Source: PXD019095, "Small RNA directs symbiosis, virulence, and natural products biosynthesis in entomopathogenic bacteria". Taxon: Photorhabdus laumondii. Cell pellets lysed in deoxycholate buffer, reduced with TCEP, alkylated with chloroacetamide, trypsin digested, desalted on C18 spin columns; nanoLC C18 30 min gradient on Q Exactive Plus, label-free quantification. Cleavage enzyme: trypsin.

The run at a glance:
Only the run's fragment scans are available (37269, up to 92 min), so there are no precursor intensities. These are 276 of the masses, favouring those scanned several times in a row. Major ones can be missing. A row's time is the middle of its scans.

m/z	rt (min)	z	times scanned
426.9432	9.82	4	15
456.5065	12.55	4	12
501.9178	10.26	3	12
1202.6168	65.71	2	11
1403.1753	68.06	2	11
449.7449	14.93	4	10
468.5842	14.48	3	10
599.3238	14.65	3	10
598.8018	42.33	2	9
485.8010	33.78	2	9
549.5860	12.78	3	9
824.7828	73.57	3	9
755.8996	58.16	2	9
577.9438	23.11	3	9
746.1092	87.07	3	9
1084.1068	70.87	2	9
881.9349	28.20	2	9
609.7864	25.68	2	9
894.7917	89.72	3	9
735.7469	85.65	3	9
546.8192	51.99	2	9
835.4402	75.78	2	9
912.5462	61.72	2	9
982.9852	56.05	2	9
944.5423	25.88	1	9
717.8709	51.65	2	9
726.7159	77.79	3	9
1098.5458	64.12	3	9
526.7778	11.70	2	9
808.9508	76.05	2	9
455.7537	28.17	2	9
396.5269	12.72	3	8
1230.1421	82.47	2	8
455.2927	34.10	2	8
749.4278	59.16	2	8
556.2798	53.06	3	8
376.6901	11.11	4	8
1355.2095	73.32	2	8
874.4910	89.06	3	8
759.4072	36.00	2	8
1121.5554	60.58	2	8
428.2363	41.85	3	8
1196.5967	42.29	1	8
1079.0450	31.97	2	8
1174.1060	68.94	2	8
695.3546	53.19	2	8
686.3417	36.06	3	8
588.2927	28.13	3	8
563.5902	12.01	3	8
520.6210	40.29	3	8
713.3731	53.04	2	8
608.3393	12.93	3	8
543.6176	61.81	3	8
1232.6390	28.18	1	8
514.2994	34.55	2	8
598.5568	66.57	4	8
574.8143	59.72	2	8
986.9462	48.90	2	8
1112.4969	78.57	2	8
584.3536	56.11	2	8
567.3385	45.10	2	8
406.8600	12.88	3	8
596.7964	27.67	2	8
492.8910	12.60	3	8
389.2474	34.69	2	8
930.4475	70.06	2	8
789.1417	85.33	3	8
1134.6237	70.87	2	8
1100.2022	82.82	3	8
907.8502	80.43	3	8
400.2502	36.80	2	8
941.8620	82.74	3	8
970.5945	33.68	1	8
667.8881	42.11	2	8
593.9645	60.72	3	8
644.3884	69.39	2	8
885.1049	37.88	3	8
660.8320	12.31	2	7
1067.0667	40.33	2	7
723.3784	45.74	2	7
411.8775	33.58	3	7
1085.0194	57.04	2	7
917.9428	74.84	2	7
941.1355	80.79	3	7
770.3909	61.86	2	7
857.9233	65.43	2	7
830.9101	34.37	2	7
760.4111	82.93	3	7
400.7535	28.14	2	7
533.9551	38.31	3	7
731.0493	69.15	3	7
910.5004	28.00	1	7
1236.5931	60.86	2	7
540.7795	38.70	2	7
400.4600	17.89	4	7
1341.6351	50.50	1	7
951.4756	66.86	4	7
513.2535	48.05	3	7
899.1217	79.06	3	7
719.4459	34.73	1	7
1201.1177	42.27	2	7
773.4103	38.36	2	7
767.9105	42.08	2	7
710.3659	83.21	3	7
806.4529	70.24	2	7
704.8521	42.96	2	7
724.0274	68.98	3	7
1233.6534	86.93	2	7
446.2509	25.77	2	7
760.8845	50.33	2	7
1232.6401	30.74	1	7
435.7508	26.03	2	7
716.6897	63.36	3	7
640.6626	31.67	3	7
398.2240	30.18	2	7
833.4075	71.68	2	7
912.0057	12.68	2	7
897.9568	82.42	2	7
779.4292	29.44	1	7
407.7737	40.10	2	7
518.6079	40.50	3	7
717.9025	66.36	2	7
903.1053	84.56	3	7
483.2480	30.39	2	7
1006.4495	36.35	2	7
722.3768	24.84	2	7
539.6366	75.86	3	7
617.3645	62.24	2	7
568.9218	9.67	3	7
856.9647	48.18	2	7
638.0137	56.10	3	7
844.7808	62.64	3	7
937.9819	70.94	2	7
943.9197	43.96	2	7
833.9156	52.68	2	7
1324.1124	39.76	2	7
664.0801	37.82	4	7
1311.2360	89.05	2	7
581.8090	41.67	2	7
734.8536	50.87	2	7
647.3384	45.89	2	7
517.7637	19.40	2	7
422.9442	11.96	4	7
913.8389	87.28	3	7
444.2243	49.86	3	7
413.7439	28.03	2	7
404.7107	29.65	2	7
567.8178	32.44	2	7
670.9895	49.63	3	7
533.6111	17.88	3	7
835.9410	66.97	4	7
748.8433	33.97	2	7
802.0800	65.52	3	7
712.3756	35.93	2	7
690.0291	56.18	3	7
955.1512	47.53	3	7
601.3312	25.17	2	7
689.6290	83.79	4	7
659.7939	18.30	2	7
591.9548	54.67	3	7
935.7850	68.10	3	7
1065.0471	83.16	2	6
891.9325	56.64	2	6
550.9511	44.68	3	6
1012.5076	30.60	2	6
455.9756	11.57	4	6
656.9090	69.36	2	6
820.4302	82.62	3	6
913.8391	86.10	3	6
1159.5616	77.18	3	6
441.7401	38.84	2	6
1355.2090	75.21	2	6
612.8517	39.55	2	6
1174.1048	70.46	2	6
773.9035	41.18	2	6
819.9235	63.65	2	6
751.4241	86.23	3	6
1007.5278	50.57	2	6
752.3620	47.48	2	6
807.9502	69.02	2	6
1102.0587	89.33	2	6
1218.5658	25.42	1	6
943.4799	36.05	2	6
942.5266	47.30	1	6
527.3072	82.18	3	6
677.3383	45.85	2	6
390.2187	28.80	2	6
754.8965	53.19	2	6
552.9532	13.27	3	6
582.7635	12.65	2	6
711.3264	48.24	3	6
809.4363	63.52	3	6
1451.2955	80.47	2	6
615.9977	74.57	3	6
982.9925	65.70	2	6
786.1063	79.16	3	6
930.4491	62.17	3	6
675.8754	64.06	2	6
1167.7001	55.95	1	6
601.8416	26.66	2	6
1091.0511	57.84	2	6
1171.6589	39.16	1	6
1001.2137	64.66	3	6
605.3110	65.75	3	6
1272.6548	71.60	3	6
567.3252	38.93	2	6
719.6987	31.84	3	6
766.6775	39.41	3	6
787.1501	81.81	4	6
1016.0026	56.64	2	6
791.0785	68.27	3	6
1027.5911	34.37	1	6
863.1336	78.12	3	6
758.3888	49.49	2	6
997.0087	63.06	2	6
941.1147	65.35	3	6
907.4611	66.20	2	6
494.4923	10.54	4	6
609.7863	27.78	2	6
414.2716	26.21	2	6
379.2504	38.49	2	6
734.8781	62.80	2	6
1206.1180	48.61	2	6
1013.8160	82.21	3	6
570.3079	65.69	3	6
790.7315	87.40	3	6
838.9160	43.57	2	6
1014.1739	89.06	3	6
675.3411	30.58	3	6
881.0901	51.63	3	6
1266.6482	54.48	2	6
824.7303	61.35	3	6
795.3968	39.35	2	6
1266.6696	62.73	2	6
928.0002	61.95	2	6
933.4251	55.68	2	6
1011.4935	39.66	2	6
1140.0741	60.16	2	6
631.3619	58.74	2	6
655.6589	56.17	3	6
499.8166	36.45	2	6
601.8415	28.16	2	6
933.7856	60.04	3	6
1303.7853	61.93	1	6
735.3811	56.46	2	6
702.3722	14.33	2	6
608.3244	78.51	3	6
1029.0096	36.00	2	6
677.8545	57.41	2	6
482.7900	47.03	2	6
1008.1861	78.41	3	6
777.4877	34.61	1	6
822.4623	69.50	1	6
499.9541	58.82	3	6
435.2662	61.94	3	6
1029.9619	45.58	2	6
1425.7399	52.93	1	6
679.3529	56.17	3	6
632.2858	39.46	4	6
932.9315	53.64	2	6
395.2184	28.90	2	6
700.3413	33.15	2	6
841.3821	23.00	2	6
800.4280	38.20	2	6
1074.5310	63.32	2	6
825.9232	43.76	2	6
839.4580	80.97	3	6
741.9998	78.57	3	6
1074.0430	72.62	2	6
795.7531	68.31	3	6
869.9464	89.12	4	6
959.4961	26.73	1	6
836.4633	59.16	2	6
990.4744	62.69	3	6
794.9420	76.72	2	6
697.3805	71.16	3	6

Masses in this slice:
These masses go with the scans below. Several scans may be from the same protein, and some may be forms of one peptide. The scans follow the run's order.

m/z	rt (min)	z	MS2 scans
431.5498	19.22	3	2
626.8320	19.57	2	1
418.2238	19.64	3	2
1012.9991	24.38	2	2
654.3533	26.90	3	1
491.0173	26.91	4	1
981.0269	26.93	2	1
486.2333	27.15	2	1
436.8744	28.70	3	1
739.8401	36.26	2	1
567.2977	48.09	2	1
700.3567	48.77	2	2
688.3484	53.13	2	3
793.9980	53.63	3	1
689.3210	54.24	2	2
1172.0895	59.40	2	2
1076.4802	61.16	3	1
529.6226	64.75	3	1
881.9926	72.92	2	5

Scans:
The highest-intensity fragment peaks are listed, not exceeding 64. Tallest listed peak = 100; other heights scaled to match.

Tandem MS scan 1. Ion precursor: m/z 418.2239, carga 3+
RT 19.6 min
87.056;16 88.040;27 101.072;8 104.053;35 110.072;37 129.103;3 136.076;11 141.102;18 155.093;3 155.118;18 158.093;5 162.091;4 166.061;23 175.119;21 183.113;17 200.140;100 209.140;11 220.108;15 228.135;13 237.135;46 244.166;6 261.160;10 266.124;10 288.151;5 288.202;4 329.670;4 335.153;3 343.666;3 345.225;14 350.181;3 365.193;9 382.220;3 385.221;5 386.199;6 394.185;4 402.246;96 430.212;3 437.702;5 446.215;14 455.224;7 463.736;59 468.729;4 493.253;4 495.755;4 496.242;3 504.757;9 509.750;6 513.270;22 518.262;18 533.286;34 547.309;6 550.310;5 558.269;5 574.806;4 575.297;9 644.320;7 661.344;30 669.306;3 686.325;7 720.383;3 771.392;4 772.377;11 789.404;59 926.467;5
Marked peaks:
- 87.056: a1
- 101.072: imm(Q)
- 104.053: imm(M)
- 110.072: imm(H)
- 158.093: y1-NH3
- 175.119: y1
- 200.140: a2
- 209.140: VH-CO internal
- 228.135: b2
- 237.135: VH internal
- 266.124: HQ internal
- 288.151: b5-NH3++
- 288.202: y2
- 345.225: y3
- 365.193: VHQ internal
- 385.221: y4-NH3
- 394.185: HQQ internal
- 402.246: y4
- 446.215: b8-NH3++
- 455.224: y8-NH3++
- 463.736: y8++
- 493.253: VHQQ internal
- 504.757: y9-NH3++
- 513.270: y9++
- 533.286: y5
- 575.297: b5-NH3
- 644.320: y6-NH3
- 661.344: y6
- 720.383: b6
- 772.377: y7-NH3
- 789.404: y7
- 926.467: y8
Putative IDs:
1. NIVHQQMGGLR - 0.99

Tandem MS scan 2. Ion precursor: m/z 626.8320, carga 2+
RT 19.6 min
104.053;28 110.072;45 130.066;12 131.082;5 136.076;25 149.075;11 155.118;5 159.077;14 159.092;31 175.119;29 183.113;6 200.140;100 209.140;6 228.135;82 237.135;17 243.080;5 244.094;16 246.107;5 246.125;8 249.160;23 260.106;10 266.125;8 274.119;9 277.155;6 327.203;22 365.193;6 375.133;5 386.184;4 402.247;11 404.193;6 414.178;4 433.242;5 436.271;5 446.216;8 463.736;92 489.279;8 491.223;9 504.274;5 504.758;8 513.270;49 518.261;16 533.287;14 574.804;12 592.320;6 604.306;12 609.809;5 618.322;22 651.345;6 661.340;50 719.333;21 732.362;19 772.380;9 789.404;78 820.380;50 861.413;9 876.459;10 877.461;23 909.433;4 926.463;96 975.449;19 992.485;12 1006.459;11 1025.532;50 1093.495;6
The same neutral mass as scan 1, at another charge and at about the same time. Recurring here: scan 1's y1, y4, y5, y6, y7, y8, y8++ and y9++.
Marked peaks:
- 104.053: imm(M)
- 110.072: imm(H)
- 175.119: y1
- 200.140: a2
- 209.140: VH-CO internal
- 228.135: b2
- 237.135: VH internal
- 260.106: QM internal
- 266.125: HQ internal
- 327.203: b3
- 365.193: VHQ internal
- 402.247: y4
- 446.216: b8-NH3++
- 463.736: y8++
- 504.758: y9-NH3++
- 513.270: y9++
- 533.287: y5
- 592.320: b5
- 618.322: precursor-NH3++
- 661.340: y6
- 772.380: y7-NH3
- 789.404: y7
- 909.433: y8-NH3
- 926.463: y8
- 1025.532: y9
Putative IDs:
1. NIVHQQMGGLR - 0.99
Another precursor seems to contribute: TGSWTDDNTVR (2+), giving b2 159.077, b3 246.107, y4 489.279, y5 604.306, y6 719.333, y7 820.380, y8 1006.459, y9 1093.495

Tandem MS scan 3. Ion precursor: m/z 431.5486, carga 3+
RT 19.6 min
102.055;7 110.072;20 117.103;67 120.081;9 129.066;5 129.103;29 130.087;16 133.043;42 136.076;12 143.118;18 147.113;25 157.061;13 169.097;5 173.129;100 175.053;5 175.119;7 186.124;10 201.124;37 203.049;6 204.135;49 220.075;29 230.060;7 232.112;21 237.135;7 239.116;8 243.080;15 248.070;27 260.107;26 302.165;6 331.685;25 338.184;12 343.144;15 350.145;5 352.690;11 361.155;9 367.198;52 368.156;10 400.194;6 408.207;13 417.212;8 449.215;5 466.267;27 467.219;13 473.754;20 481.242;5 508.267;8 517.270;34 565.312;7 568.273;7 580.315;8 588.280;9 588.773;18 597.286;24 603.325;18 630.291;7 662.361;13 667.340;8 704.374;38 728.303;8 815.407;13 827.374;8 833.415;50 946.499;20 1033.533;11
Marked peaks:
- 102.055: imm(E)
- 110.072: imm(H)
- 129.103: y1-H2O
- 130.087: y1-NH3
- 133.043: imm(C(cam))
- 136.076: imm(Y)
- 147.113: y1
- 173.129: SL-CO internal
- 186.124: y2-H2O
- 201.124: SL internal
- 204.135: y2
- 220.075: C(cam)S-CO internal
- 230.060: C(cam)S-H2O internal
- 232.112: a2
- 237.135: HV internal
- 239.116: TH internal
- 248.070: C(cam)S internal
- 260.107: b2
- 302.165: y5++
- 338.184: THV internal
- 343.144: C(cam)SL-H2O internal
- 350.145: ETH-H2O internal
- 352.690: y6++
- 361.155: C(cam)SL internal
- 367.198: y3
- 368.156: ETH internal
- 400.194: HVY internal
- 408.207: y7-H2O++
- 417.212: y7++
- 466.267: y4
- 467.219: ETHV internal
- 473.754: y8++
- 481.242: LETH internal
- 508.267: y9-H2O++
- 517.270: y9++
- 588.280: y10-H2O++
- 588.773: y10-NH3++
- 597.286: y10++
- 603.325: y5
- 704.374: y6
- 815.407: y7-H2O
- 827.374: b7
- 833.415: y7
- 946.499: y8
- 1033.533: y9
Putative IDs:
1. VC(cam)SLETHVYGK - 0.99

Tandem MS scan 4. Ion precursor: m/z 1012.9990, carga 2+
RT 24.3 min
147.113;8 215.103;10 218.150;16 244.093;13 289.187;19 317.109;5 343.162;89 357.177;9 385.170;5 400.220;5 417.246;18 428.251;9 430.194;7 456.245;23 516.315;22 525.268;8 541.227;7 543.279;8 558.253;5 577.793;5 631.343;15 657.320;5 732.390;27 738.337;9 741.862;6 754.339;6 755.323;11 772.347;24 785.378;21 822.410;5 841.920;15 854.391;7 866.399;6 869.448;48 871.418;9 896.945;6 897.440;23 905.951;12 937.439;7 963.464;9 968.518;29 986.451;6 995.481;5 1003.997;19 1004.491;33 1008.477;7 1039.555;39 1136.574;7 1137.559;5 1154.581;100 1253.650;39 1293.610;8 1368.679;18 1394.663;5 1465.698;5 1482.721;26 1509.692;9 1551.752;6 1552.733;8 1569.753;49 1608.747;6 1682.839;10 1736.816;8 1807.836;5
Marked peaks: no ion series assigned
Putative IDs: unknown
Part of the spectrum fits: VDQLSNDVNAVHTDVQAAK (2+), giving y1 147.113, b2 215.103, y2 218.150, y3 289.187, b3 343.162, y4 417.246, b4 456.245, y5 516.315, b5 543.279, y6 631.343, b6 657.320, y7 732.390, b7 772.347, y8 869.448, b8 871.418, y9 968.518, y10 1039.555

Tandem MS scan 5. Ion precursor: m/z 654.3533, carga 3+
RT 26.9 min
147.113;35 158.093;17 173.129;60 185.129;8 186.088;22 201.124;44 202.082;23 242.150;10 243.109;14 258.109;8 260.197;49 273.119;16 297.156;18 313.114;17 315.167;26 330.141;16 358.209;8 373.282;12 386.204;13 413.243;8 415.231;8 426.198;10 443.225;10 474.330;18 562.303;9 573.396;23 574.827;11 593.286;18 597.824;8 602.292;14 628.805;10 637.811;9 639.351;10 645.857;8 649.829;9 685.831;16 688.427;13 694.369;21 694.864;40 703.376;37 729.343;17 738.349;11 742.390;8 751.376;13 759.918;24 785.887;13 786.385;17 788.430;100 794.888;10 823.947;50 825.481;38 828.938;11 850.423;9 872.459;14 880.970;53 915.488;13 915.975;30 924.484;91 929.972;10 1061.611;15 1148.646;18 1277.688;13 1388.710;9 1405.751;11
Marked peaks:
- 147.113: y1
- 158.093: NA-CO internal
- 173.129: a2
- 186.088: NA internal
- 201.124: b2
- 202.082: SN internal
- 242.150: IQ internal
- 243.109: NAG internal
- 258.109: QE internal
- 260.197: y2
- 273.119: SNA internal
- 297.156: b3-H2O
- 315.167: b3
- 330.141: SNAG internal
- 358.209: a4
- 373.282: y3
- 386.204: b4
- 413.243: y7++
- 415.231: a5
- 426.198: b5-NH3
- 443.225: b5
- 474.330: y4
- 573.396: y5
- 574.827: y10++
- 628.805: b12-NH3++
- 639.351: y11++
- 685.831: b13-H2O++
- 688.427: y6
- 694.369: y12-H2O++
- 694.864: y12-NH3++
- 703.376: y12++
- 759.918: y13++
- 785.887: b15-H2O++
- 786.385: b15-NH3++
- 788.430: y14++
- 794.888: b15++
- 823.947: y15++
- 825.481: y7
- 872.459: y16-NH3++
- 880.970: y16++
- 915.488: y17-H2O++
- 915.975: y17-NH3++
- 924.484: y17++
- 1061.611: y9
- 1148.646: y10
- 1277.688: y11
- 1405.751: y12
Putative IDs:
1. ISNAGIQESHVHDVTIIK - 0.99

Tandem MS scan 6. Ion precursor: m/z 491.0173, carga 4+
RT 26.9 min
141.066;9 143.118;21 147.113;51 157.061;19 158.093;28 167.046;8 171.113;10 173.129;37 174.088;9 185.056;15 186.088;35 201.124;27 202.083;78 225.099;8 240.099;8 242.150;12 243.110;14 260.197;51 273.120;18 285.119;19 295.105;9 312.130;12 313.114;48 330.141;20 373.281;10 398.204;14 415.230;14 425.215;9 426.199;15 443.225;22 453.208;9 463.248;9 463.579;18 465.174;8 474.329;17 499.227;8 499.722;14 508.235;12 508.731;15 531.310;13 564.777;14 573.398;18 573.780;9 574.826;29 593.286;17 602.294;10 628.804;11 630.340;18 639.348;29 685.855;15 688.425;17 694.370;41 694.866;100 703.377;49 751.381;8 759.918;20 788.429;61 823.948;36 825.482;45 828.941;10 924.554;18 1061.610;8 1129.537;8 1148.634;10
Same neutral mass as scan 5, in a different charge state and at about the same time. Recurring here: that scan's y9, y10, y10++, y11++, y12++, y13++, y14++ and y15++.
Marked peaks:
- 143.118: GI-CO internal
- 147.113: y1
- 158.093: NA-CO internal
- 171.113: GI internal
- 173.129: a2
- 174.088: SN-CO internal
- 186.088: NA internal
- 201.124: b2
- 202.083: SN internal
- 225.099: SH internal
- 242.150: IQ internal
- 243.110: NAG internal
- 260.197: y2
- 273.120: SNA internal
- 330.141: SNAG internal
- 373.281: y3
- 415.230: a5
- 425.215: b12+++
- 426.199: b5-NH3
- 443.225: b5
- 453.208: ESHV internal
- 474.329: y4
- 531.310: y9++
- 573.398: y5
- 574.826: y10++
- 628.804: b12-NH3++
- 630.340: y11-H2O++
- 639.348: y11++
- 688.425: y6
- 694.370: y12-H2O++
- 694.866: y12-NH3++
- 703.377: y12++
- 759.918: y13++
- 788.429: y14++
- 823.948: y15++
- 825.482: y7
- 924.554: y8
- 1061.610: y9
- 1148.634: y10
Putative IDs:
1. ISNAGIQESHVHDVTIIK - 0.99

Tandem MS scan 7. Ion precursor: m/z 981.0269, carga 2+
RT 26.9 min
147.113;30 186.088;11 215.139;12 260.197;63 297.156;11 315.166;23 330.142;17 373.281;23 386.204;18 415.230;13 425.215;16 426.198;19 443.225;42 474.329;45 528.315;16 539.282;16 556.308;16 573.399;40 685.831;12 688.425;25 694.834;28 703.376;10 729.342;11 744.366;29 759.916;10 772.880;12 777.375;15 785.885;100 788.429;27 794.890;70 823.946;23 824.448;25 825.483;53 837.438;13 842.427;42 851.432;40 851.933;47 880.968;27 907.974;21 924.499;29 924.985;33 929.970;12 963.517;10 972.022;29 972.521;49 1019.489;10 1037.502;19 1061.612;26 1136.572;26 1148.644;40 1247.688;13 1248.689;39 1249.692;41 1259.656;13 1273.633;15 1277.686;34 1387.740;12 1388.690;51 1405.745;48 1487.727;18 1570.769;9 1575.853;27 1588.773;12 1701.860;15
Same neutral mass as scan 6, at another charge and at about the same time. The peaks in common include scan 6's y6, y7, y9, y10, y12++, y13++, y14++ and y15++.
Marked peaks:
- 147.113: y1
- 186.088: NA internal
- 215.139: TI internal
- 260.197: y2
- 297.156: b3-H2O
- 315.166: b3
- 330.142: SNAG internal
- 373.281: y3
- 386.204: b4
- 415.230: a5
- 425.215: b5-H2O
- 426.198: b5-NH3
- 443.225: b5
- 474.329: y4
- 528.315: a6
- 539.282: b6-NH3
- 556.308: b6
- 573.399: y5
- 685.831: b13-H2O++
- 688.425: y6
- 694.834: b13++
- 703.376: y12++
- 744.366: b14++
- 759.916: y13++
- 785.885: b15-H2O++
- 788.429: y14++
- 794.890: b15++
- 823.946: y15++
- 824.448: y15++ M+1
- 825.483: y7
- 842.427: b16-H2O++
- 851.432: b16++
- 851.933: b16++ M+1
- 880.968: y16++
- 907.974: b17++
- 972.022: precursor-H2O++
- 972.521: precursor-NH3++
- 1019.489: b10-H2O
- 1037.502: b10
- 1061.612: y9
- 1136.572: b11
- 1148.644: y10
- 1273.633: b12
- 1277.686: y11
- 1387.740: y12-H2O
- 1405.745: y12
- 1487.727: b14
- 1570.769: b15-H2O
- 1575.853: y14
- 1588.773: b15
- 1701.860: b16
Putative IDs:
1. ISNAGIQESHVHDVTIIK - 0.99

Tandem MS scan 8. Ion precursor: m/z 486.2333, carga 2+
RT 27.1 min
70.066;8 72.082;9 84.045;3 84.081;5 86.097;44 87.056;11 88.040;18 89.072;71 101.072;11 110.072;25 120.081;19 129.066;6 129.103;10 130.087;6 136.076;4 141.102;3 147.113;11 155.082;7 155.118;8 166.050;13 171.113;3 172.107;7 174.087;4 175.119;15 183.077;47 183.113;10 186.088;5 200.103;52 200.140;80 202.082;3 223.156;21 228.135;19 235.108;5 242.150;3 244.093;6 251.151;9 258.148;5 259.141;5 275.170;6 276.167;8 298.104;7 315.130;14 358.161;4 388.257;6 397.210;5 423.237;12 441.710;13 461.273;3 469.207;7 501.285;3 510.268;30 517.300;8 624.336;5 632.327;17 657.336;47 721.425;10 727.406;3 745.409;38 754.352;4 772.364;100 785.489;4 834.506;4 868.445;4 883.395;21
Marked peaks:
- 84.045: imm(Q-NH3)
- 88.040: imm(D)
- 101.072: imm(Q)
- 120.081: imm(F)
- 172.107: a2
- 175.119: y1
- 183.077: b2-NH3
- 200.103: b2
- 235.108: FS internal
- 244.093: QD internal
- 259.141: y2-NH3
- 276.167: y2
- 298.104: b3-NH3
- 315.130: b3
- 423.237: y3
- 441.710: y7-H2O++
- 510.268: y4
- 657.336: y5
- 754.352: y6-H2O
- 772.364: y6
- 883.395: y7-NH3
Putative IDs:
1. AQDFSFTR - 0.99

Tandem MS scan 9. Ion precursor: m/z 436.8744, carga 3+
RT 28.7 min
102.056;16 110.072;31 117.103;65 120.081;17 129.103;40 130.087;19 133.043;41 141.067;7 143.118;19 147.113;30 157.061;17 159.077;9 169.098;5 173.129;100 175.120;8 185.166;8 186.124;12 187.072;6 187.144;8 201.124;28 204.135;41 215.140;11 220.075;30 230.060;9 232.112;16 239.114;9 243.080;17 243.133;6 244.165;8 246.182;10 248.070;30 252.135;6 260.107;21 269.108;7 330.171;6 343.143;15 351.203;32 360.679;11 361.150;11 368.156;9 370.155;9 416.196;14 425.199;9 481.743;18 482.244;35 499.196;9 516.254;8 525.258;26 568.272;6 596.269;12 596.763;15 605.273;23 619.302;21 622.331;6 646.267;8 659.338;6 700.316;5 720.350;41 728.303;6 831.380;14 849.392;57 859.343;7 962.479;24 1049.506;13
Marked peaks:
- 102.056: imm(E)
- 110.072: imm(H)
- 120.081: imm(F)
- 129.103: y1-H2O
- 130.087: y1-NH3
- 133.043: imm(C(cam))
- 147.113: y1
- 173.129: SL-CO internal
- 186.124: y2-H2O
- 201.124: SL internal
- 204.135: y2
- 215.140: LE-CO internal
- 220.075: C(cam)S-CO internal
- 230.060: C(cam)S-H2O internal
- 232.112: a2
- 239.114: TH internal
- 243.133: LE internal
- 248.070: C(cam)S internal
- 260.107: b2
- 269.108: HM internal
- 330.171: SLE internal
- 343.143: C(cam)SL-H2O internal
- 351.203: y3
- 360.679: y6++
- 361.150: C(cam)SL internal
- 368.156: ETH internal
- 370.155: THM internal
- 416.196: y7-H2O++
- 425.199: y7++
- 481.743: y8++
- 482.244: y4
- 499.196: ETHM internal
- 516.254: y9-H2O++
- 525.258: y9++
- 596.269: y10-H2O++
- 596.763: y10-NH3++
- 605.273: y10++
- 619.302: y5
- 720.350: y6
- 831.380: y7-H2O
- 849.392: y7
- 962.479: y8
- 1049.506: y9
Putative IDs:
1. VC(cam)SLETHMFGK - 0.99

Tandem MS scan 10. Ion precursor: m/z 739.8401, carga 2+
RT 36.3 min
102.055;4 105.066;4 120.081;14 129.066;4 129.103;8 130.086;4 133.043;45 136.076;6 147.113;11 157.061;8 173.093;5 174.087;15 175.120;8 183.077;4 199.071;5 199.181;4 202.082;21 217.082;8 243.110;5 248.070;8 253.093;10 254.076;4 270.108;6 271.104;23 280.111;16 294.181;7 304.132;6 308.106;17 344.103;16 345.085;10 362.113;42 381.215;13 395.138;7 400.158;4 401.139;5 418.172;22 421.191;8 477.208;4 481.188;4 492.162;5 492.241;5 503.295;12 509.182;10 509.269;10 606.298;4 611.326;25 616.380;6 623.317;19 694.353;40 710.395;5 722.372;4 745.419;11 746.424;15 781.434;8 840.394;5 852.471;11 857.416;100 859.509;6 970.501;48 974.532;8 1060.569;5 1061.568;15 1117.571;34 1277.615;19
Marked peaks:
- 120.081: imm(F)
- 129.103: y1-H2O
- 130.086: y1-NH3
- 133.043: imm(C(cam))
- 136.076: imm(Y)
- 147.113: y1
- 174.087: a2
- 202.082: b2
- 243.110: NQ internal
- 248.070: SC(cam) internal
- 280.111: C(cam)F-CO internal
- 294.181: y2
- 308.106: C(cam)F internal
- 344.103: b3-H2O
- 345.085: b3-NH3
- 362.113: b3
- 381.215: y3
- 395.138: SC(cam)F internal
- 421.191: C(cam)FI internal
- 477.208: YANQ internal
- 481.188: a4
- 492.241: y4-NH3
- 509.182: b4
- 509.269: y4
- 623.317: y5
- 694.353: y6
- 840.394: y7-NH3
- 857.416: y7
- 970.501: y8
- 1117.571: y9
Putative IDs:
1. NSC(cam)FIYANQSFK - 0.99

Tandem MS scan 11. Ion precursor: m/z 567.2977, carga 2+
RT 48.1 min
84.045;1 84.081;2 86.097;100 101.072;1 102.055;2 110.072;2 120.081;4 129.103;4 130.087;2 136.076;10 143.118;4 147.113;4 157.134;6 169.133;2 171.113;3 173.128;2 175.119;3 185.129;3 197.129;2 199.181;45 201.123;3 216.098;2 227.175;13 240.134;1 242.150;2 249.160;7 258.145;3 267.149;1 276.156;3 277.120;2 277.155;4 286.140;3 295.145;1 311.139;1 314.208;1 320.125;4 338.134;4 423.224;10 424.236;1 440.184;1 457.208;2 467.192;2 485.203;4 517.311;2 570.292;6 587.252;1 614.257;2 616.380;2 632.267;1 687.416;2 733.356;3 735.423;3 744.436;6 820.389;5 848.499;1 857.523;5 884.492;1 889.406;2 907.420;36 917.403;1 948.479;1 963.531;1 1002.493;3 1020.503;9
Marked peaks:
- 84.045: imm(E-H2O)
- 84.081: imm(K-NH3)
- 86.097: imm(L/I)
- 102.055: imm(E)
- 120.081: imm(F)
- 129.103: y1-H2O
- 130.087: y1-NH3
- 136.076: imm(Y)
- 147.113: y1
- 173.128: LS-CO internal
- 199.181: a2
- 201.123: LS internal
- 227.175: b2
- 258.145: y2-H2O
- 267.149: FF-CO internal
- 276.156: y2
- 277.120: FE internal
- 295.145: FF internal
- 311.139: YF internal
- 314.208: b3
- 320.125: SSY-H2O internal
- 338.134: SSY internal
- 423.224: y3
- 485.203: SSYF internal
- 570.292: y4
- 587.252: YFFE internal
- 733.356: y5
- 820.389: y6
- 889.406: y7-H2O
- 907.420: y7
- 1002.493: y8-H2O
- 1020.503: y8
Putative IDs:
1. ILSSYFFEK - 0.99

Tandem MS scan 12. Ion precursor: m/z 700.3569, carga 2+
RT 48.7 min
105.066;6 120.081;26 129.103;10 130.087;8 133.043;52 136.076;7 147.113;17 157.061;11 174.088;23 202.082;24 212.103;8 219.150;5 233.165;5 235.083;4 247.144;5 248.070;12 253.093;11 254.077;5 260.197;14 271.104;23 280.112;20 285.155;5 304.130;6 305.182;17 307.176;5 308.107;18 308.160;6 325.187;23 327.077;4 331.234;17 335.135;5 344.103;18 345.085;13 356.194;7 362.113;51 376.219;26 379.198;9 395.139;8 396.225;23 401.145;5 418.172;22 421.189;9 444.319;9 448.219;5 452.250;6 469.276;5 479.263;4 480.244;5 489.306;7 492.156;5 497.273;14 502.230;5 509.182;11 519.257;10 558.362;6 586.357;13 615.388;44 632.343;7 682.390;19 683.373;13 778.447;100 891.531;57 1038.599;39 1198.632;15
Marked peaks:
- 120.081: imm(F)
- 129.103: y1-H2O
- 130.087: y1-NH3
- 133.043: imm(C(cam))
- 136.076: imm(Y)
- 147.113: y1
- 174.088: a2
- 202.082: b2
- 248.070: SC(cam) internal
- 260.197: y2
- 280.112: C(cam)F-CO internal
- 285.155: GNL internal
- 308.107: C(cam)F internal
- 331.234: y3
- 335.135: YGN internal
- 344.103: b3-H2O
- 345.085: b3-NH3
- 356.194: GNLA internal
- 362.113: b3
- 395.139: SC(cam)F internal
- 421.189: C(cam)FI internal
- 444.319: y4
- 448.219: IYGN internal
- 492.156: b4-NH3
- 509.182: b4
- 558.362: y5
- 615.388: y6
- 778.447: y7
- 891.531: y8
- 1038.599: y9
- 1198.632: y10
Putative IDs:
1. NSC(cam)FIYGNLALK - 0.99

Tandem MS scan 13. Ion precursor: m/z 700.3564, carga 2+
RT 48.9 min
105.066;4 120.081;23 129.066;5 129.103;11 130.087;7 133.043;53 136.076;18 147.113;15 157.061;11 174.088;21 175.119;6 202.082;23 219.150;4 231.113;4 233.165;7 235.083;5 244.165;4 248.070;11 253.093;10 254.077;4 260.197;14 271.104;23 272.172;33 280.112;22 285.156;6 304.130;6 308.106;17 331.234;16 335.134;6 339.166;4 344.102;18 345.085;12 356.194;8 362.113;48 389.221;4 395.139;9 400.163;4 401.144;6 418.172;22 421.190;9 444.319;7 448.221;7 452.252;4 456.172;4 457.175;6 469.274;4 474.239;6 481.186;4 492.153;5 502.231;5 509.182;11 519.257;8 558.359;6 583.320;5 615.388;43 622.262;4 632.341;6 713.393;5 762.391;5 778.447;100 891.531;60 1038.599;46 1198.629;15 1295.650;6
The same precursor as scan 12 and at about the same time. The peaks in common include scan 12's y3, y4, y5, y6, y7, y8, y9 and y10.
Marked peaks:
- 120.081: imm(F)
- 129.103: y1-H2O
- 130.087: y1-NH3
- 133.043: imm(C(cam))
- 136.076: imm(Y)
- 147.113: y1
- 174.088: a2
- 202.082: b2
- 248.070: SC(cam) internal
- 260.197: y2
- 280.112: C(cam)F-CO internal
- 285.156: GNL internal
- 308.106: C(cam)F internal
- 331.234: y3
- 335.134: YGN internal
- 344.102: b3-H2O
- 345.085: b3-NH3
- 356.194: GNLA internal
- 362.113: b3
- 395.139: SC(cam)F internal
- 421.190: C(cam)FI internal
- 444.319: y4
- 448.221: IYGN internal
- 481.186: a4
- 492.153: b4-NH3
- 509.182: b4
- 558.359: y5
- 615.388: y6
- 622.262: b5
- 778.447: y7
- 891.531: y8
- 1038.599: y9
- 1198.629: y10
Putative IDs:
1. NSC(cam)FIYGNLALK - 0.99

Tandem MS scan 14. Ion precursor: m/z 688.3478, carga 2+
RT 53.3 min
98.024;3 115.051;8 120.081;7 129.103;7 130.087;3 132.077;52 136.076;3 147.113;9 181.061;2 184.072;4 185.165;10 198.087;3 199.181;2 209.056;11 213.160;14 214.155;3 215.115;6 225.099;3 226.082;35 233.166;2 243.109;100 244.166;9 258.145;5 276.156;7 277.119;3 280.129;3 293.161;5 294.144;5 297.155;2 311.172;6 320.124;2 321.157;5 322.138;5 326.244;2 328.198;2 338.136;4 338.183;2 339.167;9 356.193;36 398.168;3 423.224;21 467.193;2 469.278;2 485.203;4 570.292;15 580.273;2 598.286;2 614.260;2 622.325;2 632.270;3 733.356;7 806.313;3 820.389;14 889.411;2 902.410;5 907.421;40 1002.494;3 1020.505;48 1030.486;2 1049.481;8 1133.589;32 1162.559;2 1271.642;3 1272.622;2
Against scan 11, the neutral mass is about 242.10 Da heavier. Recurring here: that scan's y1, y2, y3, y4, y5, y6, y7 and y8. Shifted by that mass: scan 11's b2 to 469.278 (b4 here).
Marked peaks:
- 120.081: imm(F)
- 129.103: y1-H2O
- 130.087: y1-NH3
- 136.076: imm(Y)
- 147.113: y1
- 215.115: a2
- 225.099: b2-H2O
- 226.082: b2-NH3
- 243.109: b2
- 258.145: y2-H2O
- 276.156: y2
- 277.119: FE internal
- 320.124: SSY-H2O internal
- 328.198: a3
- 338.136: SSY internal
- 338.183: b3-H2O
- 339.167: b3-NH3
- 356.193: b3
- 398.168: SYF internal
- 423.224: y3
- 469.278: b4
- 485.203: SSYF internal
- 570.292: y4
- 622.325: y10-H2O++
- 733.356: y5
- 820.389: y6
- 889.411: y7-H2O
- 907.421: y7
- 1002.494: y8-H2O
- 1020.505: y8
- 1133.589: y9
Putative IDs:
1. NQILSSYFFEK - 0.99

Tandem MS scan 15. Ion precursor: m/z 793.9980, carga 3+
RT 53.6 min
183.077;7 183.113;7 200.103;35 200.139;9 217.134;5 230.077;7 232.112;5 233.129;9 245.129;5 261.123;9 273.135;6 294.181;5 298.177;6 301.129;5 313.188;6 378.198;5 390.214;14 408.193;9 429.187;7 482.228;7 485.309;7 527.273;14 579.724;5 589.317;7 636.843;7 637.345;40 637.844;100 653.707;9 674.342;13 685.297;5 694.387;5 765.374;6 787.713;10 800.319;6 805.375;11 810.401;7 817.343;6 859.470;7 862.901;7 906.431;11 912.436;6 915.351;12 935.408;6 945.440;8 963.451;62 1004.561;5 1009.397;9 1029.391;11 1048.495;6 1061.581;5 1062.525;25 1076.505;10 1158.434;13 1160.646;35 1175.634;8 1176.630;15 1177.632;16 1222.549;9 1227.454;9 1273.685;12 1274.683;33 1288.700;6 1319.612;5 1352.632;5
Marked peaks:
- 233.129: a2
- 261.123: b2
- 390.214: y3
- 408.193: b3
- 482.228: y8++
- 527.273: y4
- 674.342: y5
- 685.297: b5
- 800.319: b6
- 805.375: y6
- 906.431: y7
- 915.351: b7
- 945.440: y8-H2O
- 963.451: y8
- 1029.391: b8
- 1062.525: y9
- 1158.434: b9
- 1222.549: y10
Putative IDs:
1. YPFYNDDNEC(cam)VGTMFHGWK - 0.98

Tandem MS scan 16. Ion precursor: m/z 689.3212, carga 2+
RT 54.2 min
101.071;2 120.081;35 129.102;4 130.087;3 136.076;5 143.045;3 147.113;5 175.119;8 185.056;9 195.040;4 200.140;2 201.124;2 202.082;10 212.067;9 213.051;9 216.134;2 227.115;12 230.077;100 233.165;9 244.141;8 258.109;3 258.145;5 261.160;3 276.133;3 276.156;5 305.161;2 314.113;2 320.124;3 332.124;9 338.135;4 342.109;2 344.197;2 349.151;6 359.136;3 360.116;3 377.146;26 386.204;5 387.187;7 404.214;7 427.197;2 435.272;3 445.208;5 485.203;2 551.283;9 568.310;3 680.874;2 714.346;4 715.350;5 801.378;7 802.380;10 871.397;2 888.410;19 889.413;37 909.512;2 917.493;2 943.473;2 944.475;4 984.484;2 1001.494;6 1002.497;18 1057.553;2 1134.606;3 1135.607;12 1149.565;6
Marked peaks:
- 101.071: imm(Q)
- 120.081: imm(F)
- 129.102: y1-H2O
- 130.087: y1-NH3
- 136.076: imm(Y)
- 147.113: y1
- 201.124: LS internal
- 202.082: a2
- 212.067: b2-H2O
- 213.051: b2-NH3
- 230.077: b2
- 233.165: FL-CO internal
- 258.109: QE internal
- 258.145: y2-H2O
- 261.160: FL internal
- 276.133: FQ internal
- 276.156: y2
- 320.124: SSY-H2O internal
- 338.135: SSY internal
- 349.151: a3
- 359.136: b3-H2O
- 360.116: b3-NH3
- 377.146: b3
- 386.204: y3-H2O
- 387.187: y3-NH3
- 404.214: y3
- 485.203: SSYF internal
- 551.283: y4
- 714.346: y5
- 801.378: y6
- 888.410: y7
- 1001.494: y8
Putative IDs:
1. DNFLSSYFQEK - 0.99

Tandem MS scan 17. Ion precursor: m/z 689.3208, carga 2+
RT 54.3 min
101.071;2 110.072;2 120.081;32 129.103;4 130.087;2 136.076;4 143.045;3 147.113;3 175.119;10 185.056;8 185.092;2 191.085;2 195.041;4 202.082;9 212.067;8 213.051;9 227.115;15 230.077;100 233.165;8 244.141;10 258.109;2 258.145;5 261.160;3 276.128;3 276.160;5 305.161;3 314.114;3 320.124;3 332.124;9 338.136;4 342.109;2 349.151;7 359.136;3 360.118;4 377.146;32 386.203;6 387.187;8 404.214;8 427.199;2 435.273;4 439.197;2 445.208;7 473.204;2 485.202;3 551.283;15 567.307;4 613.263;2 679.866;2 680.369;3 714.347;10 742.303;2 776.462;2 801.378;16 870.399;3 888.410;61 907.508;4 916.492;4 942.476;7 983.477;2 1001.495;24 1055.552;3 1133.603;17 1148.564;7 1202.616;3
The same precursor as scan 16 and at about the same time. Recurring here: that scan's b3, y1, y3, y4, y5, y6, y7 and y8.
Marked peaks:
- 101.071: imm(Q)
- 120.081: imm(F)
- 129.103: y1-H2O
- 130.087: y1-NH3
- 136.076: imm(Y)
- 147.113: y1
- 202.082: a2
- 212.067: b2-H2O
- 213.051: b2-NH3
- 230.077: b2
- 233.165: FL-CO internal
- 258.109: QE internal
- 258.145: y2-H2O
- 261.160: FL internal
- 320.124: SSY-H2O internal
- 338.136: SSY internal
- 349.151: a3
- 359.136: b3-H2O
- 360.118: b3-NH3
- 377.146: b3
- 386.203: y3-H2O
- 387.187: y3-NH3
- 404.214: y3
- 439.197: YFQ internal
- 473.204: b4-NH3
- 485.202: SSYF internal
- 551.283: y4
- 714.347: y5
- 801.378: y6
- 870.399: y7-H2O
- 888.410: y7
- 983.477: y8-H2O
- 1001.495: y8
- 1148.564: y9
Putative IDs:
1. DNFLSSYFQEK - 0.99
Another precursor seems to contribute: SRPEMLVELFR (2+), giving y1 175.119, b2 244.141, y3 435.273, y6 776.462, y7 907.508, b8 942.476, b9 1055.552, y9 1133.603, b10 1202.616

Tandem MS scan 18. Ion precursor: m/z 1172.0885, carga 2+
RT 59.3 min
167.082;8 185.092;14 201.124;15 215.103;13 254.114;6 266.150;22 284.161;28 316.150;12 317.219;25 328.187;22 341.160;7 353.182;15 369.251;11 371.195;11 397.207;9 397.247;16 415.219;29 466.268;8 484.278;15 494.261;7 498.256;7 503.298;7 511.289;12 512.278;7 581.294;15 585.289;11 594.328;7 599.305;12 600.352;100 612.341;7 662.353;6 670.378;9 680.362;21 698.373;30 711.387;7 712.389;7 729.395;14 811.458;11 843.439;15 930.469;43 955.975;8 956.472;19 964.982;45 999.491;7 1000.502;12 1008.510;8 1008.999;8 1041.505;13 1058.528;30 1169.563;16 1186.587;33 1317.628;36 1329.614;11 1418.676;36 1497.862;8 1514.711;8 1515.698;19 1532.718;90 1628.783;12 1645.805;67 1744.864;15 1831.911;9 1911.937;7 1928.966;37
Marked peaks:
- 167.082: SP-H2O internal
- 185.092: SP internal
- 201.124: IS internal
- 215.103: b2
- 266.150: PSV-H2O internal
- 284.161: PSV internal
- 316.150: DIS internal
- 317.219: y3
- 328.187: b3
- 341.160: PWG internal
- 371.195: SPSV internal
- 397.207: b4-H2O
- 397.247: PSVI internal
- 415.219: b4
- 484.278: a5
- 494.261: b5-H2O
- 503.298: y4
- 511.289: PSVIN internal
- 512.278: b5
- 581.294: b6-H2O
- 585.289: y10-NH3++
- 599.305: b6
- 600.352: y5
- 612.341: PSVINT internal
- 670.378: a7
- 680.362: b7-H2O
- 698.373: b7
- 711.387: y6-H2O
- 729.395: y6
- 811.458: b8
- 843.439: y7
- 930.469: y8
- 955.975: y17-H2O++
- 956.472: y17-NH3++
- 964.982: y17++
- 999.491: y18-H2O++
- 1041.505: y9-NH3
- 1058.528: y9
- 1169.563: y10-NH3
- 1186.587: y10
- 1317.628: y11
- 1418.676: y12
- 1514.711: y13-H2O
- 1515.698: y13-NH3
- 1532.718: y13
- 1628.783: y14-NH3
- 1645.805: y14
- 1744.864: y15
- 1831.911: y16
- 1911.937: y17-NH3
- 1928.966: y17
Putative IDs:
1. VDISPSVINTMQQSNEPWGIK - 0.99

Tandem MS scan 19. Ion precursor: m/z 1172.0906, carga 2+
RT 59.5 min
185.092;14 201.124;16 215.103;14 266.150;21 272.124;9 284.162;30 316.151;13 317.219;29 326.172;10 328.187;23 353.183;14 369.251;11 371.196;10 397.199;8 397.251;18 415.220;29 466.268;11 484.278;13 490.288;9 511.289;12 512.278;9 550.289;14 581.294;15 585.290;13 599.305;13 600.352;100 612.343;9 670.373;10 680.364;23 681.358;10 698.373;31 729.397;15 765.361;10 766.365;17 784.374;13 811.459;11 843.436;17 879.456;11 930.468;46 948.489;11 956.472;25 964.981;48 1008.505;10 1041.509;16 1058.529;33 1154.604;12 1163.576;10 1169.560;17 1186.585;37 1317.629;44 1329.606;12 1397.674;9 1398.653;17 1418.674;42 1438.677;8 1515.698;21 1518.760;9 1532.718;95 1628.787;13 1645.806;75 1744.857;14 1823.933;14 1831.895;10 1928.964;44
Same precursor as scan 18 and at about the same time. Shared peaks include scan 18's y11, y12, y13, y14, y15, y16, y17 and y17++.
Marked peaks:
- 185.092: SP internal
- 201.124: IS internal
- 215.103: b2
- 266.150: PSV-H2O internal
- 272.124: SPS internal
- 284.162: PSV internal
- 316.151: DIS internal
- 317.219: y3
- 328.187: b3
- 371.196: SPSV internal
- 397.251: PSVI internal
- 415.220: b4
- 484.278: a5
- 511.289: PSVIN internal
- 512.278: b5
- 581.294: b6-H2O
- 585.290: y10-NH3++
- 599.305: b6
- 600.352: y5
- 612.343: PSVINT internal
- 670.373: a7
- 680.364: b7-H2O
- 681.358: b7-H2O M+1
- 698.373: b7
- 729.397: y6
- 811.459: b8
- 843.436: y7
- 930.468: y8
- 956.472: y17-NH3++
- 964.981: y17++
- 1008.505: y18++
- 1041.509: y9-NH3
- 1058.529: y9
- 1163.576: precursor-NH3++
- 1169.560: y10-NH3
- 1186.585: y10
- 1317.629: y11
- 1418.674: y12
- 1515.698: y13-NH3
- 1532.718: y13
- 1628.787: y14-NH3
- 1645.806: y14
- 1744.857: y15
- 1831.895: y16
- 1928.964: y17
Putative IDs:
1. VDISPSVINTMQQSNEPWGIK - 0.99

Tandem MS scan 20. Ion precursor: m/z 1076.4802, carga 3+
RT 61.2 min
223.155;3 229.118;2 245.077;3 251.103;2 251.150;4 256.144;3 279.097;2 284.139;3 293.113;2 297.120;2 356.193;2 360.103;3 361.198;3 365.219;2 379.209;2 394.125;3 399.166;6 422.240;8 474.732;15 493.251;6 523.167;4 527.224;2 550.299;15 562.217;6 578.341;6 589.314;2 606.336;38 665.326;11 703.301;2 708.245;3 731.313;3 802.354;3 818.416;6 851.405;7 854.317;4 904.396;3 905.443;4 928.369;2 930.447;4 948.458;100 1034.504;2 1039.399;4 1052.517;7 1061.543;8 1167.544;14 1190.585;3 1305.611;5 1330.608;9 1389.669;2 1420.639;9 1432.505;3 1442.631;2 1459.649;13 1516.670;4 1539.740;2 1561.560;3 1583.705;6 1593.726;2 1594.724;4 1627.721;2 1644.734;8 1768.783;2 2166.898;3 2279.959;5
Marked peaks:
- 223.155: a2
- 245.077: DE internal
- 251.103: DY-CO internal
- 251.150: b2
- 256.144: PW-CO internal
- 279.097: DY internal
- 284.139: PW internal
- 293.113: YE internal
- 356.193: IQN internal
- 360.103: DDE internal
- 361.198: b3-H2O
- 365.219: y3
- 379.209: b3
- 394.125: YDD internal
- 399.166: PWD internal
- 422.240: y4
- 474.732: y9++
- 493.251: b4
- 523.167: YDDE internal
- 527.224: PWDGA internal
- 550.299: y6
- 562.217: PDSFD internal
- 578.341: a5
- 589.314: b5-NH3
- 606.336: b5
- 665.326: y7
- 818.416: b7
- 851.405: y8
- 904.396: b15++
- 905.443: b8
- 930.447: y9-H2O
- 948.458: y9
- 1034.504: b9-H2O
- 1052.517: b9
- 1061.543: y10
- 1167.544: b10
- 1190.585: y11
- 1305.611: y12
- 1330.608: b11
- 1420.639: y13
- 1442.631: b12-NH3
- 1459.649: b12
- 1516.670: b13
- 1583.705: y14
- 1644.734: b14
- 1768.783: y16
- 2166.898: b18
- 2279.959: b19
Putative IDs:
1. HIQNLPDSFDYEGQYDDEIPWDGAGFAK - 0.99

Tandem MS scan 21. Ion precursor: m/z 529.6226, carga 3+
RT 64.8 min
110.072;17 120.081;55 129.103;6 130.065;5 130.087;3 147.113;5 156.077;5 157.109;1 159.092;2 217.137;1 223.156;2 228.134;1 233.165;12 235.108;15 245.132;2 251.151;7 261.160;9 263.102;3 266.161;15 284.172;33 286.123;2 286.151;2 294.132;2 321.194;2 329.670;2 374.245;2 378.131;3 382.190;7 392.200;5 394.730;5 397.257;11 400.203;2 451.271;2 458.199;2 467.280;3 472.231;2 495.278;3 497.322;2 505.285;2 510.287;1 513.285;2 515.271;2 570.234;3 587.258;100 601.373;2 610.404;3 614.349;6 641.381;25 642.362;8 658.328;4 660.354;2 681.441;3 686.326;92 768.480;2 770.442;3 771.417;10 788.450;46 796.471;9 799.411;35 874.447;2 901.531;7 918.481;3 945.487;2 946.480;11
Marked peaks:
- 110.072: imm(H)
- 120.081: imm(F)
- 129.103: y1-H2O
- 130.087: y1-NH3
- 147.113: y1
- 159.092: imm(W)
- 217.137: LM-CO internal
- 223.156: LH-CO internal
- 233.165: IF-CO internal
- 245.132: LM internal
- 251.151: LH internal
- 261.160: IF internal
- 266.161: y2-H2O
- 284.172: y2
- 286.151: b2
- 294.132: b4++
- 321.194: y5++
- 374.245: IFL internal
- 382.190: MLH internal
- 392.200: FLM internal
- 394.730: y6++
- 397.257: y3
- 451.271: y7++
- 472.231: b3
- 495.278: LMLH internal
- 505.285: IFLM internal
- 510.287: y4-H2O
- 570.234: b4-NH3
- 587.258: b4
- 641.381: y5
- 658.328: a5
- 686.326: b5
- 771.417: y6-NH3
- 788.450: y6
- 799.411: b6
- 901.531: y7
- 918.481: a7
- 946.480: b7
Putative IDs:
1. REWDVIFLMLHK - 0.99

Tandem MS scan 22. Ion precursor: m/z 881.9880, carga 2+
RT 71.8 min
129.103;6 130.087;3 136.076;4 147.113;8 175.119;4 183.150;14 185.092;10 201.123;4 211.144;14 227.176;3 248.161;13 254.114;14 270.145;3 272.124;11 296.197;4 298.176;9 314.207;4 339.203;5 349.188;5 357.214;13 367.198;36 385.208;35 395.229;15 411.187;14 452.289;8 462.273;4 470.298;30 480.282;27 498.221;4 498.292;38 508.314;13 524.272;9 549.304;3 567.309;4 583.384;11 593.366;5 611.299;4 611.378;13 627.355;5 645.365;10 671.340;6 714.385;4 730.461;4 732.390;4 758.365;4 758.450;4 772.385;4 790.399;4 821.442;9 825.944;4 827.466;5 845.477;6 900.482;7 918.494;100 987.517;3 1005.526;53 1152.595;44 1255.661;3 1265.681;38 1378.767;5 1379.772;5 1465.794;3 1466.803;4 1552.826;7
Marked peaks:
- 129.103: y1-H2O
- 130.087: y1-NH3
- 147.113: y1
- 183.150: a2
- 185.092: PS internal
- 201.123: SI internal
- 211.144: b2
- 227.176: IL internal
- 248.161: y2
- 254.114: PSS-H2O internal
- 272.124: PSS internal
- 296.197: SIL-H2O internal
- 298.176: b3
- 314.207: SIL internal
- 357.214: a4
- 367.198: b4-H2O
- 385.208: b4
- 395.229: y3
- 411.187: PPTD internal
- 470.298: a5
- 480.282: b5-H2O
- 498.292: b5
- 508.314: y4
- 524.272: PPTDI internal
- 583.384: a6
- 593.366: b6-H2O
- 611.378: b6
- 645.365: PSSILF internal
- 671.340: PPTDIF internal
- 730.461: a7
- 758.450: b7
- 821.442: y7
- 827.466: b8-H2O
- 845.477: b8
- 900.482: y8-H2O
- 918.494: y8
- 987.517: y9-H2O
- 1005.526: y9
- 1152.595: y10
- 1255.661: b12
- 1265.681: y11
- 1378.767: y12
- 1379.772: y12 M+1
- 1465.794: y13
- 1466.803: y13 M+1
- 1552.826: y14
Putative IDs:
1. LPSSILFSPPTDIFTK - 0.99

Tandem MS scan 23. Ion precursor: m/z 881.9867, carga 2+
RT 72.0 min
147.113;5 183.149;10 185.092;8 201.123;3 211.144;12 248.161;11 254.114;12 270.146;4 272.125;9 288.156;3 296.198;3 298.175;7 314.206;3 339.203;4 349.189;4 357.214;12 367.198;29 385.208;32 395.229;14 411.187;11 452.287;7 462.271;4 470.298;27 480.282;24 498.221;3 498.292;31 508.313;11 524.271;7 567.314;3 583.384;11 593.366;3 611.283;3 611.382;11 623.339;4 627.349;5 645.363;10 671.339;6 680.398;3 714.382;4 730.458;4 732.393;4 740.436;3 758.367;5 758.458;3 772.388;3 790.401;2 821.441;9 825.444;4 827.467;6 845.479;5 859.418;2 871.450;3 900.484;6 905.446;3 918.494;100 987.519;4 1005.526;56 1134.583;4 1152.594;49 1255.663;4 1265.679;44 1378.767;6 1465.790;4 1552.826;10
Same precursor as scan 22 and at about the same time. Recurring here: that scan's y7, y8, y9, y10, y11, y12, y13 and y14.
Marked peaks:
- 147.113: y1
- 183.149: a2
- 185.092: PS internal
- 201.123: SI internal
- 211.144: b2
- 248.161: y2
- 254.114: PSS-H2O internal
- 270.146: SSI-H2O internal
- 272.125: PSS internal
- 288.156: SSI internal
- 296.198: SIL-H2O internal
- 298.175: b3
- 314.206: SIL internal
- 357.214: a4
- 367.198: b4-H2O
- 385.208: b4
- 395.229: y3
- 411.187: PPTD internal
- 470.298: a5
- 480.282: b5-H2O
- 498.292: b5
- 508.313: y4
- 524.271: PPTDI internal
- 583.384: a6
- 593.366: b6-H2O
- 611.382: b6
- 623.339: y5
- 645.363: PSSILF internal
- 671.339: PPTDIF internal
- 740.436: b7-H2O
- 821.441: y7
- 825.444: y15++
- 827.467: b8-H2O
- 845.479: b8
- 900.484: y8-H2O
- 918.494: y8
- 987.519: y9-H2O
- 1005.526: y9
- 1134.583: y10-H2O
- 1152.594: y10
- 1255.663: b12
- 1265.679: y11
- 1378.767: y12
- 1465.790: y13
- 1552.826: y14
Putative IDs:
1. LPSSILFSPPTDIFTK - 0.99

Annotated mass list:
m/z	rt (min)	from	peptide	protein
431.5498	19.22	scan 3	VC(cam)SLETHVYGK	a variant or close relative of Helix-turn-helix transcriptional regulator (A0A6L9JP11)
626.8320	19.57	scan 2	NIVHQQMGGLR	guaB
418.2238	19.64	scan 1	NIVHQQMGGLR	guaB
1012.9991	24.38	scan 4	no label	-
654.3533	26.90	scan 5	ISNAGIQESHVHDVTIIK	guaB
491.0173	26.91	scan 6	ISNAGIQESHVHDVTIIK	guaB
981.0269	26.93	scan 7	ISNAGIQESHVHDVTIIK	guaB
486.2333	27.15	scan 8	AQDFSFTR	Helix-turn-helix transcriptional regulator (A0A6L9JP11)
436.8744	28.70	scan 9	VC(cam)SLETHMFGK	Helix-turn-helix transcriptional regulator (A0A6L9JP11)
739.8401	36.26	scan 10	NSC(cam)FIYANQSFK	a variant or close relative of Helix-turn-helix transcriptional regulator (A0A6L9JP11)
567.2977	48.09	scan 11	ILSSYFFEK	a variant or close relative of Helix-turn-helix transcriptional regulator (A0A6L9JP11)
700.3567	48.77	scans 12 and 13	NSC(cam)FIYGNLALK	Helix-turn-helix transcriptional regulator (A0A6L9JP11)
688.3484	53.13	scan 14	NQILSSYFFEK	a variant or close relative of Helix-turn-helix transcriptional regulator (A0A6L9JP11)
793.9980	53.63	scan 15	YPFYNDDNEC(cam)VGTMFHGWK	Helix-turn-helix transcriptional regulator (A0A6L9JP11)
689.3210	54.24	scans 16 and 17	DNFLSSYFQEK	Helix-turn-helix transcriptional regulator (A0A6L9JP11)
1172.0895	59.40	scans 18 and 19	VDISPSVINTMQQSNEPWGIK	Helix-turn-helix transcriptional regulator (A0A6L9JP11)
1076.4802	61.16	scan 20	HIQNLPDSFDYEGQYDDEIPWDGAGFAK	Helix-turn-helix transcriptional regulator (A0A6L9JP11)
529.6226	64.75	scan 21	REWDVIFLMLHK	Helix-turn-helix transcriptional regulator (A0A6L9JP11)
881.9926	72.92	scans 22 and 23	LPSSILFSPPTDIFTK	Helix-turn-helix transcriptional regulator (A0A6L9JP11)

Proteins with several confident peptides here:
- Scans 1, 2, 5, 6 and 7: 2 peptides of Inosine-5'-monophosphate dehydrogenase (guaB, A0A6L9JFE6). These scans cover residues 429-439 and 462-479 of its 488 residues.
- Scans 3, 8, 9, 10, 11, 12, 13, 14, 15, 16, 17, 18, 19, 20, 21, 22 and 23: 13 peptides of Helix-turn-helix transcriptional regulator (GPY51_20120, A0A6L9JP11) or of its close relatives.